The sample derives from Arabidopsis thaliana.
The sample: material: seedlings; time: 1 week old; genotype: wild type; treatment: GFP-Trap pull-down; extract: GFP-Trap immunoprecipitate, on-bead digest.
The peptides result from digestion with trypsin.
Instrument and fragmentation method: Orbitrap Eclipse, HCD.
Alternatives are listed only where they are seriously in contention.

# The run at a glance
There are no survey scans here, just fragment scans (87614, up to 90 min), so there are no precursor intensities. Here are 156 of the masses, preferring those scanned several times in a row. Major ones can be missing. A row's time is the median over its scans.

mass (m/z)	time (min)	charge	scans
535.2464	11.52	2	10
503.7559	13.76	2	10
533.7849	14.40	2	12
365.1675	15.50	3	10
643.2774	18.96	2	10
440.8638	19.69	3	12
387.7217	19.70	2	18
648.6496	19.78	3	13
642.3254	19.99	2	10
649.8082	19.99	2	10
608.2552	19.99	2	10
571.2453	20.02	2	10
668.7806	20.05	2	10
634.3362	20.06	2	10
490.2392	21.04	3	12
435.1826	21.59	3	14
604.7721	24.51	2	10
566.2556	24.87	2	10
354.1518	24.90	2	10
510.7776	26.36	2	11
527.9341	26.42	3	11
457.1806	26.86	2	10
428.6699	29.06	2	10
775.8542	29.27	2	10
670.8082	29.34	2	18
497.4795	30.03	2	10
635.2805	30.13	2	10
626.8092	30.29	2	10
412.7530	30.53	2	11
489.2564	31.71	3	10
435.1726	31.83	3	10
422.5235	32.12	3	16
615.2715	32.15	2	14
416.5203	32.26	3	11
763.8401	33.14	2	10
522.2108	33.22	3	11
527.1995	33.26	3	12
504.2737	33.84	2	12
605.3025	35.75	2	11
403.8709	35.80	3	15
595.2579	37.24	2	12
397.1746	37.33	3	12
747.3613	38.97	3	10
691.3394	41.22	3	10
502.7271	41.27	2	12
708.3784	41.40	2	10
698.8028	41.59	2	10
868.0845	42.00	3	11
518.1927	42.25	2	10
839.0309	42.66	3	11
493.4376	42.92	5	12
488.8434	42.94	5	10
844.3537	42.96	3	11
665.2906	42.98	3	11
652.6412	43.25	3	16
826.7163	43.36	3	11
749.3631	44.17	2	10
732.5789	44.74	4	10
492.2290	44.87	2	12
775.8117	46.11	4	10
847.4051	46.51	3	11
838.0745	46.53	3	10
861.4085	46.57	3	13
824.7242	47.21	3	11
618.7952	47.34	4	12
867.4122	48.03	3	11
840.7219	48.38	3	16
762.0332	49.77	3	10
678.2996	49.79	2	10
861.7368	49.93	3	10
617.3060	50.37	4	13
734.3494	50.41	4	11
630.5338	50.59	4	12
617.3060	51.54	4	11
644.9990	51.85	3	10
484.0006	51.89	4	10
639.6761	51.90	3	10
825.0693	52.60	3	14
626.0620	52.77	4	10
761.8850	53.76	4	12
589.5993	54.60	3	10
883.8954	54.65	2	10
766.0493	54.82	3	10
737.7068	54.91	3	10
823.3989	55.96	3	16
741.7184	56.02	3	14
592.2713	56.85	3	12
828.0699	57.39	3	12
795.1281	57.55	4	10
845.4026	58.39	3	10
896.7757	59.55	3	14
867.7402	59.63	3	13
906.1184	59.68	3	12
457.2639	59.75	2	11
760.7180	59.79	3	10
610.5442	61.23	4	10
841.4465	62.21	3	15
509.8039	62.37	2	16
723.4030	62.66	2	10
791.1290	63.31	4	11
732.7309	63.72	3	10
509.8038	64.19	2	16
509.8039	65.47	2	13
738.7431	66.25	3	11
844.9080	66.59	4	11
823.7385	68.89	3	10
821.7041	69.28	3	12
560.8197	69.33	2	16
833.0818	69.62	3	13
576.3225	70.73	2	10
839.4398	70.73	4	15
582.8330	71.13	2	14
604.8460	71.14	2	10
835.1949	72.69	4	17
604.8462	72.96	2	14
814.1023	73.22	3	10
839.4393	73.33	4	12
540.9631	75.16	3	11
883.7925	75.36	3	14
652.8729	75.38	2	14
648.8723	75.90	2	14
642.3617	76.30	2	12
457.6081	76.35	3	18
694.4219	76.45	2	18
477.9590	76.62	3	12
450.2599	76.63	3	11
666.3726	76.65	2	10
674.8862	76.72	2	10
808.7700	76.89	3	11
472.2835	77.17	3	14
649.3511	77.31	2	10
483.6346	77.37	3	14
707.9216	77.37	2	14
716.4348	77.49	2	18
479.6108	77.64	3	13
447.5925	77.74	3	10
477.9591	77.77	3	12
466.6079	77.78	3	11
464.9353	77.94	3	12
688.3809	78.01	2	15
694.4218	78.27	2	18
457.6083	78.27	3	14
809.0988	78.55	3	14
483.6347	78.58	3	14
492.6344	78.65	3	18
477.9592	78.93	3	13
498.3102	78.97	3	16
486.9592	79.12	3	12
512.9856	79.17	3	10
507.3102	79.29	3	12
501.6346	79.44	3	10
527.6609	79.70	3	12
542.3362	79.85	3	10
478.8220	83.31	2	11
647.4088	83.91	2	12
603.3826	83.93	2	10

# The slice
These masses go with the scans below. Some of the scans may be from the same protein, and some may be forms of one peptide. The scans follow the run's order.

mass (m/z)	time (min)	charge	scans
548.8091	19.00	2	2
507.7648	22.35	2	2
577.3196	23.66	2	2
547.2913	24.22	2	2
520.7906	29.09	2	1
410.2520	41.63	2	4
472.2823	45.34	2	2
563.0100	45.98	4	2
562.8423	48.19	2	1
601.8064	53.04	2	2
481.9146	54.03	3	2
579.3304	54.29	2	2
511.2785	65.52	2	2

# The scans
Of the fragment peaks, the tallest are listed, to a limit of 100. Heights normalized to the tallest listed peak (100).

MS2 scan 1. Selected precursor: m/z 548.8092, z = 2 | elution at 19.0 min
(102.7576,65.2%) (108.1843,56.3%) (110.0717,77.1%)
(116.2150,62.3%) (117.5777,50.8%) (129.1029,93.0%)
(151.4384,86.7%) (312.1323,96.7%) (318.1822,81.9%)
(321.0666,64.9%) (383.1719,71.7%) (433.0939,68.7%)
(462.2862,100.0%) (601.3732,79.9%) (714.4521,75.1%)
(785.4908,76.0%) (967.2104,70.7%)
What each peak is: imm(H) = 110.07; y(1)-H2O = 129.10; b(3) = 312.13; y(3) = 318.18; b(4) = 383.17; y(6) = 601.37; y(7) = 714.45; y(8) = 785.49
Interpretation: SSHAIALVGNK, 90%
Source protein: thiohydroximate-O-sulfate sulfate/sulfur-lyase (nitrile-forming) (AT9943_LOCUS10409, A0A7G2EIY8)

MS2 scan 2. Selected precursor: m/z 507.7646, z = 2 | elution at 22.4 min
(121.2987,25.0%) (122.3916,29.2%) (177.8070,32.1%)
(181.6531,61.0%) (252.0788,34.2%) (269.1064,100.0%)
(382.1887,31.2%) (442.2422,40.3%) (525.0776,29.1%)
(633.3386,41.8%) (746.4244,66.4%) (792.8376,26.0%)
What each peak is: b(2) = 269.11; b(3) = 382.19; y(8)^2+ = 442.24; y(6) = 633.34; y(7) = 746.42
Interpretation: MHIAQGVMK, 90%
Source protein: Tyrosine--tRNA ligase 2, cytoplasmic (At1g28350, F4HWL4) (or a close relative)

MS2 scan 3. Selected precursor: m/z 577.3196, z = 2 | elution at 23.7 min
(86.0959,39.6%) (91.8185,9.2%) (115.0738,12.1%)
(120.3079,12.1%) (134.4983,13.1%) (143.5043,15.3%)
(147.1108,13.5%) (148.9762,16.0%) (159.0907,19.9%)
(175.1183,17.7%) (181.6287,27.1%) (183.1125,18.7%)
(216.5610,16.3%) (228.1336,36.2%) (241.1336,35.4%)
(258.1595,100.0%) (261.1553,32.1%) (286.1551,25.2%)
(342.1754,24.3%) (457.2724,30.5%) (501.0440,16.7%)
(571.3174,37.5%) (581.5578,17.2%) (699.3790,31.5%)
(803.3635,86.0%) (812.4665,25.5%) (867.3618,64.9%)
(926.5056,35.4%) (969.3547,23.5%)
What each peak is: imm(L/I) = 86.10; y(1) = 147.11; b(2) = 228.13; y(2) = 261.16; b(3) = 342.18; y(4) = 457.27; y(5) = 571.32; y(6) = 699.38; y(7) = 812.47; y(8) = 926.51
Interpretation: LNNLQNPVNK, 99%
Source protein: hypothetical protein (At2g35605, A0A178VYP2)

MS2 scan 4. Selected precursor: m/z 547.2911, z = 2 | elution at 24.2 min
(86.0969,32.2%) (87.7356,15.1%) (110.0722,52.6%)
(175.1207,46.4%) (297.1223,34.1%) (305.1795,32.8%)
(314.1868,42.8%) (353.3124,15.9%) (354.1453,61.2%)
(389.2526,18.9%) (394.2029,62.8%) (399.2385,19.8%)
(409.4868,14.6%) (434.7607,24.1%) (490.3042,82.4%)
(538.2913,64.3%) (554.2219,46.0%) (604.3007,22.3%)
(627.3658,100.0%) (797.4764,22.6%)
What each peak is: imm(L/I) = 86.10; imm(H) = 110.07; y(1) = 175.12; b(3) = 297.12; y(5)-H2O^2+ = 305.18; y(5)^2+ = 314.19; b(4) = 354.15; y(3) = 389.25; y(7)^2+ = 399.24; y(8)^2+ = 434.76; y(4) = 490.30; precursor-H2O^2+ = 538.29; b(6) = 604.30; y(5) = 627.37; y(7) = 797.48
Interpretation: (-17.03)-QNAGIHTTIR, 99%
Source protein: Large ribosomal subunit protein bL19cz (At4g17560, Q8W463) (or a close relative)

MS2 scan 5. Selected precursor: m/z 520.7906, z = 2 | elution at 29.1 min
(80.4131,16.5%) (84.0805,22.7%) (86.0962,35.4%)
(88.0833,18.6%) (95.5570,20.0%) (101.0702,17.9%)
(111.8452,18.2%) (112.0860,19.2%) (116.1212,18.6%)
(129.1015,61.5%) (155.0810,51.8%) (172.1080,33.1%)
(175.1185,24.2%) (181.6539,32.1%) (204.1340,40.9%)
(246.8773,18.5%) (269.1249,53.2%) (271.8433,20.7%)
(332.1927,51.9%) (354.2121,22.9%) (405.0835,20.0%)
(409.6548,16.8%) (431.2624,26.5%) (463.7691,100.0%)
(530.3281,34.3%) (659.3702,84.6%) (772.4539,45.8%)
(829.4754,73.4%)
What each peak is: imm(K-NH3) = 84.08; imm(L/I) = 86.10; imm(Q) = 101.07; y(1)-H2O = 129.10; internal-GP = 155.08; y(2) = 204.13; b(4) = 269.12; y(3) = 332.19; y(4) = 431.26; y(9)^2+ = 463.77; y(5) = 530.33; y(6) = 659.37; y(7) = 772.45; y(8) = 829.48
Interpretation: GGPGLEVVQGK, 99%
Source protein: thiohydroximate-O-sulfate sulfate/sulfur-lyase (nitrile-forming) (AT9943_LOCUS10409, A0A7G2EIY8)

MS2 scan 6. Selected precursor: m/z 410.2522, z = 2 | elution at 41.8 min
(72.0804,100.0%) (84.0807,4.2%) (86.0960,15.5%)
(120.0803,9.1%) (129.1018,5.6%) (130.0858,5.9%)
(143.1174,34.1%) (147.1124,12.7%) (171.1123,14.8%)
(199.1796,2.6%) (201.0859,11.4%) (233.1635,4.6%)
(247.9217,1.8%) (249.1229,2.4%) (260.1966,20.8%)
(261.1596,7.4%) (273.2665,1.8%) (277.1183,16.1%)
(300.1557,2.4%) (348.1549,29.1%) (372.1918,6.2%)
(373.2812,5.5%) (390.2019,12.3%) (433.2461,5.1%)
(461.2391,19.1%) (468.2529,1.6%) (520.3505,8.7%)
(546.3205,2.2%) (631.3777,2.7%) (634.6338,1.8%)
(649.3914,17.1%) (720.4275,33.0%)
What each peak is: imm(V) = 72.08; imm(K-NH3) = 84.08; imm(L/I) = 86.10; imm(F) = 120.08; y(1)-H2O = 129.10; y(1)-NH3 = 130.09; a(2) = 143.12; y(1) = 147.11; b(2) = 171.11; internal-AE = 201.09; internal-FL-CO = 233.16; internal-EF-CO = 249.12; y(2) = 260.20; internal-FL = 261.16; internal-EF = 277.12; b(3) = 300.16; internal-AEF = 348.15; internal-EFL-H2O = 372.19; y(3) = 373.28; internal-EFL = 390.20; internal-AEFL = 461.24; y(4) = 520.35; y(5)-H2O = 631.38; y(5) = 649.39; y(6) = 720.43
Interpretation: VAEFLIK, 98%
Source protein: Serine/threonine-protein phosphatase PP1 isozyme 2 (TOPP2, P48482) (or a close relative)

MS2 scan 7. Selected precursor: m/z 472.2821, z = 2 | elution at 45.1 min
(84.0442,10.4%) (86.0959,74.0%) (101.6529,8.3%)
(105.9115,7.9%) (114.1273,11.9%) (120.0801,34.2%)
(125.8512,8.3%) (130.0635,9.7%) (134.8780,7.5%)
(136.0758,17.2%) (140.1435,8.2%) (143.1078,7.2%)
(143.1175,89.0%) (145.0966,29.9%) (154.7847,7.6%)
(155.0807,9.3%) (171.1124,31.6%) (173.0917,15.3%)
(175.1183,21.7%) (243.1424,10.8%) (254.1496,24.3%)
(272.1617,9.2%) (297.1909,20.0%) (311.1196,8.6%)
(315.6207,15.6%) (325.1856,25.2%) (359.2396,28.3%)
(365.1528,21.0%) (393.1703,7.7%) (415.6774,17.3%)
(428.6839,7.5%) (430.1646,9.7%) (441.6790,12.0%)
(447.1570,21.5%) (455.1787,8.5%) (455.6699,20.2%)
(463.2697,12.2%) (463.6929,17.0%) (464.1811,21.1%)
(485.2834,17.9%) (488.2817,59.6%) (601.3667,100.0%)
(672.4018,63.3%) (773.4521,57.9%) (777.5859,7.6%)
What each peak is: imm(E-H2O) = 84.04; imm(L/I) = 86.10; a(2) = 143.12; internal-TA-CO = 145.10; internal-TA-H2O = 155.08; b(2) = 171.11; internal-TA = 173.09; y(1) = 175.12; b(3)-H2O = 254.15; b(3) = 272.16; b(4)-H2O = 325.19; y(3) = 359.24; y(4) = 488.28; y(5) = 601.37; y(6) = 672.40; y(7) = 773.45
Interpretation: GLTALELAR, 99%
Source protein: Signal recognition particle 43 kDa protein, chloroplastic (CAO, O22265)

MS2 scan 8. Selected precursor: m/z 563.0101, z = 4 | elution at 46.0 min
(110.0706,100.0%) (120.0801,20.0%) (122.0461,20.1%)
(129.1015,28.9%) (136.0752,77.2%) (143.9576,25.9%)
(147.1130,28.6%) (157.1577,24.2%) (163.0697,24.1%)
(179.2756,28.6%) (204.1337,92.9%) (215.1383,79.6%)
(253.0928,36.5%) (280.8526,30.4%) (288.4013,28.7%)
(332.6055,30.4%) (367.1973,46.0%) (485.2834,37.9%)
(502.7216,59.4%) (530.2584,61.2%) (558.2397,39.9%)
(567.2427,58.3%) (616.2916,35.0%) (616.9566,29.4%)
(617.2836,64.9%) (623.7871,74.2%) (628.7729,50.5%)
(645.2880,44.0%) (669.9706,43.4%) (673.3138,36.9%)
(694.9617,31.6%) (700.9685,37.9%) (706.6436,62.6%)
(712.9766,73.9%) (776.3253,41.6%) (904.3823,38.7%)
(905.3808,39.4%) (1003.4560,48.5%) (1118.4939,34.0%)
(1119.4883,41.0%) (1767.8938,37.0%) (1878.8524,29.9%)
What each peak is: imm(H) = 110.07; y(1)-H2O = 129.10; imm(Y) = 136.08; y(1) = 147.11; y(2) = 204.13; a(2) = 215.14; internal-HD = 253.09; y(3) = 367.20; y(4) = 530.26; b(11)^2+ = 623.79; y(5) = 645.29; b(12)^2+ = 673.31; y(6) = 776.33; y(7) = 904.38; y(7) isotope = 905.38; y(8) = 1003.46; y(9) = 1118.49; y(9) isotope = 1119.49
Interpretation: IETGHEDIVHDVQMDYYGK, 98%
Source protein: Protein transport protein SEC13 homolog B (SEC13B, O64740)

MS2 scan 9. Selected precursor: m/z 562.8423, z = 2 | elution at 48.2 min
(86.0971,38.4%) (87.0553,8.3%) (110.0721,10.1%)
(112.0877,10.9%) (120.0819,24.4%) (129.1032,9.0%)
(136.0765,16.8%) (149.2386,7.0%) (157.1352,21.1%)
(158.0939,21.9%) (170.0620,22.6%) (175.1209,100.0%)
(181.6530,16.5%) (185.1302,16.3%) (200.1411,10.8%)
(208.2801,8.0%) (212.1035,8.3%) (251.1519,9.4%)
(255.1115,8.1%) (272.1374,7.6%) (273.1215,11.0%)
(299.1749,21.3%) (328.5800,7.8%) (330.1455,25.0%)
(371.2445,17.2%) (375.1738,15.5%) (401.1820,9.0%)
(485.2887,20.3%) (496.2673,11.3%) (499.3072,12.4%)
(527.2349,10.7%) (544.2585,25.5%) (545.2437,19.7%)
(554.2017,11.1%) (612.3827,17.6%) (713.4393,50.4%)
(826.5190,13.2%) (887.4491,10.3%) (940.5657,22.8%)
What each peak is: imm(L/I) = 86.10; imm(N) = 87.06; imm(R-NH3) = 112.09; a(2) = 157.14; y(1)-NH3 = 158.09; y(1) = 175.12; b(2) = 185.13; b(3) = 299.17; y(3) = 371.24; y(4) = 499.31; y(5) = 612.38; y(6) = 713.44; y(7) = 826.52; y(8) = 940.57
Interpretation: ALNITLQPVR, 99%
Source protein: Tyrosine--tRNA ligase 2, cytoplasmic (At1g28350, F4HWL4)

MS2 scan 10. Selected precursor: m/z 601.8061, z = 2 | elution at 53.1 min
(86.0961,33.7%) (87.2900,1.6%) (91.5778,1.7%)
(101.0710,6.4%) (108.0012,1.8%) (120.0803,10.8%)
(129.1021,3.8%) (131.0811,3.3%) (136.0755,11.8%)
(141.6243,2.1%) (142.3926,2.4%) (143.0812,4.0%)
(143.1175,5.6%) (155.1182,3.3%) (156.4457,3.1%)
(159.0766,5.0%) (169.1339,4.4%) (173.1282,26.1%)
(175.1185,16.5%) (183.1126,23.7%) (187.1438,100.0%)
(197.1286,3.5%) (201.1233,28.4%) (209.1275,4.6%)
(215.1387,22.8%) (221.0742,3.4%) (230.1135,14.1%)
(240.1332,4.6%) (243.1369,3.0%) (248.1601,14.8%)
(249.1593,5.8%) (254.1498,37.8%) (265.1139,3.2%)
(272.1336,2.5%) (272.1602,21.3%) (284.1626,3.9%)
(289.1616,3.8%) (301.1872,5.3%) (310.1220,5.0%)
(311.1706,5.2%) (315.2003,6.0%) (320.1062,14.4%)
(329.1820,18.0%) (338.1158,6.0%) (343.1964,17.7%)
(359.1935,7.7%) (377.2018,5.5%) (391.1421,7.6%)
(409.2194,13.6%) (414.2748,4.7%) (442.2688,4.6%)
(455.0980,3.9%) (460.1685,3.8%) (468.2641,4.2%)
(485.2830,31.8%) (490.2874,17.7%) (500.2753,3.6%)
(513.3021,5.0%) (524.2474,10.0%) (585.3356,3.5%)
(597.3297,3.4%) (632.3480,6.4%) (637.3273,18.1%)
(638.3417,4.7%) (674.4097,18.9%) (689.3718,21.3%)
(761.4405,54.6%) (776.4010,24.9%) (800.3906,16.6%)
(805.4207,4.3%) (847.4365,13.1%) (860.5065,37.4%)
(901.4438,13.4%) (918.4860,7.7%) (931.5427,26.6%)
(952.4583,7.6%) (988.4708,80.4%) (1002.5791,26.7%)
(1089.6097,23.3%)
What each peak is: imm(L/I) = 86.10; imm(F) = 120.08; imm(Y) = 136.08; y(1) = 175.12; a(2) = 187.14; b(2)-H2O = 197.13; b(2) = 215.14; b(3)-H2O = 284.16; y(3) = 409.22; y(4) = 524.25; y(5) = 637.33; y(6) = 800.39; y(7) = 901.44; y(8) = 988.47
Interpretation: TISTYIDSFR, 99%
Source protein: Aspartate--tRNA ligase 2, cytoplasmic (IBI1, Q9M084)
Probably co-isolated: LSAAVSAILETK (2+), giving b(2) = 201.12; y(2) = 248.16; b(3) = 272.16; b(4) = 343.20; y(3) = 377.20; y(4) = 490.29; y(6) = 674.41; y(7) = 761.44; y(8) = 860.51; y(9) = 931.54; y(10) = 1002.58; y(11) = 1089.61

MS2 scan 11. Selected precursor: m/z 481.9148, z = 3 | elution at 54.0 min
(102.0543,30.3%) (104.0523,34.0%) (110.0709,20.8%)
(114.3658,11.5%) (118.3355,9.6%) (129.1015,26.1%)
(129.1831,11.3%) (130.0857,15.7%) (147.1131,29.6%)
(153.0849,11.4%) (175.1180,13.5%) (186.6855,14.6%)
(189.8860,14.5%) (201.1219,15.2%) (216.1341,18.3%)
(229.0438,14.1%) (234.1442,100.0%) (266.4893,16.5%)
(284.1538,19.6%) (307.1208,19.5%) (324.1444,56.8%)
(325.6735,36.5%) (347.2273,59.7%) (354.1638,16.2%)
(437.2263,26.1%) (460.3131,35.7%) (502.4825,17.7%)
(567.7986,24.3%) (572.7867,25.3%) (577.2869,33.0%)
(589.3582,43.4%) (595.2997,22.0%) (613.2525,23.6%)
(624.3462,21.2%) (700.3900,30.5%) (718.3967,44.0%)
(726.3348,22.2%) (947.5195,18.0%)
What each peak is: imm(E) = 102.05; imm(M) = 104.05; imm(H) = 110.07; y(1)-H2O = 129.10; y(1)-NH3 = 130.09; y(1) = 147.11; internal-LS = 201.12; y(2)-H2O = 216.13; y(2) = 234.14; internal-WH = 324.14; y(3) = 347.23; b(3) = 437.23; y(4) = 460.31; y(10)^2+ = 572.79; b(5)-H2O = 577.29; y(5) = 589.36; b(5) = 595.30; y(6)-H2O = 700.39; y(6) = 718.40; b(6) = 726.33
Interpretation: IWHSAMEELLSK, 99%
Source protein: Pectin acetylesterase 3 (PAE3, O80731)

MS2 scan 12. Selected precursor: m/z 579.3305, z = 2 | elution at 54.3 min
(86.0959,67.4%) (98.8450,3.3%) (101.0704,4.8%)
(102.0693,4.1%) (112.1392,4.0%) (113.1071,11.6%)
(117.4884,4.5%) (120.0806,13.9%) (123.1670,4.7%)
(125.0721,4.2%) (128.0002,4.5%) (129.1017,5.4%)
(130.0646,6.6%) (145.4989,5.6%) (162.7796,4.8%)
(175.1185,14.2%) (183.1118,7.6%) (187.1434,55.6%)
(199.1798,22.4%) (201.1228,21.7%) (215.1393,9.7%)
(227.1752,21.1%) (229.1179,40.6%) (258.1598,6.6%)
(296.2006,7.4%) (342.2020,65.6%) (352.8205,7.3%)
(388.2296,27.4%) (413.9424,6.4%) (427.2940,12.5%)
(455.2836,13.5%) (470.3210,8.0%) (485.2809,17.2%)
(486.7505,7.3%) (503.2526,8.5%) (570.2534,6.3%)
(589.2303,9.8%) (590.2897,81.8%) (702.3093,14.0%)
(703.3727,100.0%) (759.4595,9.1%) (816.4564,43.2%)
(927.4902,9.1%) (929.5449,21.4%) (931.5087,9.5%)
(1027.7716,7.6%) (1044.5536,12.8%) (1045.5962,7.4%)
What each peak is: imm(L/I) = 86.10; y(1) = 175.12; internal-LL-CO = 199.18; a(2) = 201.12; internal-LL = 227.18; b(2) = 229.12; b(3) = 342.20; y(4) = 388.23; a(4) = 427.29; b(4) = 455.28; y(5) = 503.25; y(6) = 590.29; y(7) = 703.37; y(8) = 816.46; y(9) = 929.54
Interpretation: LDLLLSDAAAR, 99%
Source protein: Adenylosuccinate synthetase, chloroplastic (PURA, Q96529)

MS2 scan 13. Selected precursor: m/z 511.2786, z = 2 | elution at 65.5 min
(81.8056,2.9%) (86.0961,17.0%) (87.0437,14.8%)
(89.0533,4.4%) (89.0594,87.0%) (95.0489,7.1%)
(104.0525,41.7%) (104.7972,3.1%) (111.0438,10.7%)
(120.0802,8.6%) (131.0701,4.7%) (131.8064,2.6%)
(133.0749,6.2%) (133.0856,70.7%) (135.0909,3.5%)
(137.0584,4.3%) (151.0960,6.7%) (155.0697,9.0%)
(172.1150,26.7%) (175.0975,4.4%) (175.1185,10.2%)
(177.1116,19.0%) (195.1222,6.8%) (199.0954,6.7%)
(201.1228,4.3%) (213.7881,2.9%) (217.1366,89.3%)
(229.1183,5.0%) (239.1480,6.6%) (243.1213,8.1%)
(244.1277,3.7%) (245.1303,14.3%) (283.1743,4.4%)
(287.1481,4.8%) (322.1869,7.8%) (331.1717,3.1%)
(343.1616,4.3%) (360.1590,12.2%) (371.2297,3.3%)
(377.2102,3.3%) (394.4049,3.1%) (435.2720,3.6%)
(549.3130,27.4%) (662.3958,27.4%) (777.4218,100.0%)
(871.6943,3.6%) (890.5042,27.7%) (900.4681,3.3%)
What each peak is: imm(L/I) = 86.10; imm(M) = 104.05; imm(F) = 120.08; y(1) = 175.12; internal-LD-CO = 201.12; a(2) = 217.14; internal-LD = 229.12; b(2) = 245.13; y(2) = 322.19; internal-DIN = 343.16; b(3) = 360.16; y(3) = 435.27; y(4) = 549.31; y(5) = 662.40; y(6) = 777.42; y(7) = 890.50
Interpretation: MLDINLFR, 99%
Source protein: Serine--tRNA ligase, cytoplasmic (At5g27470, Q39230)

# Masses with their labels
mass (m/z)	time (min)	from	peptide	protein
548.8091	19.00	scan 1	SSHAIALVGNK	thiohydroximate-O-sulfate sulfate/sulfur-lyase (nitrile-forming) (A0A7G2EIY8)
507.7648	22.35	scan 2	MHIAQGVMK	At1g28350 (or a close relative)
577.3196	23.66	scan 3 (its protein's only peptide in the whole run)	LNNLQNPVNK	hypothetical protein (A0A178VYP2) (rests on one peptide)
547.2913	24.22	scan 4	(-17.03)-QNAGIHTTIR	At4g17560 (or a close relative)
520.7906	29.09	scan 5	GGPGLEVVQGK	thiohydroximate-O-sulfate sulfate/sulfur-lyase (nitrile-forming) (A0A7G2EIY8)
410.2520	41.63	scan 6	VAEFLIK	TOPP2 (or a close relative)
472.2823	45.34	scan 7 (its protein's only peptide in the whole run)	GLTALELAR	CAO (rests on one peptide)
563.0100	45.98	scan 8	IETGHEDIVHDVQMDYYGK	SEC13B
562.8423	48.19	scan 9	ALNITLQPVR	At1g28350
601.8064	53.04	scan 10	TISTYIDSFR	IBI1
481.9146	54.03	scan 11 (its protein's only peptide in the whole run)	IWHSAMEELLSK	PAE3 (rests on one peptide)
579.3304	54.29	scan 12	LDLLLSDAAAR	PURA
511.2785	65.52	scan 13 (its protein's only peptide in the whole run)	MLDINLFR	At5g27470 (rests on one peptide)

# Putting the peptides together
- Scans 1 and 5: 2 peptides of thiohydroximate-O-sulfate sulfate/sulfur-lyase (nitrile-forming) (AT9943_LOCUS10409, A0A7G2EIY8). These scans cover residues 24-34 and 177-187 of its 329 residues.
- Scans 2 and 9: 2 peptides of Tyrosine--tRNA ligase 2, cytoplasmic (At1g28350, F4HWL4). These scans cover residues 445-453 and 716-725 of its 748 residues. 1 of the peptides could also come from a close relative.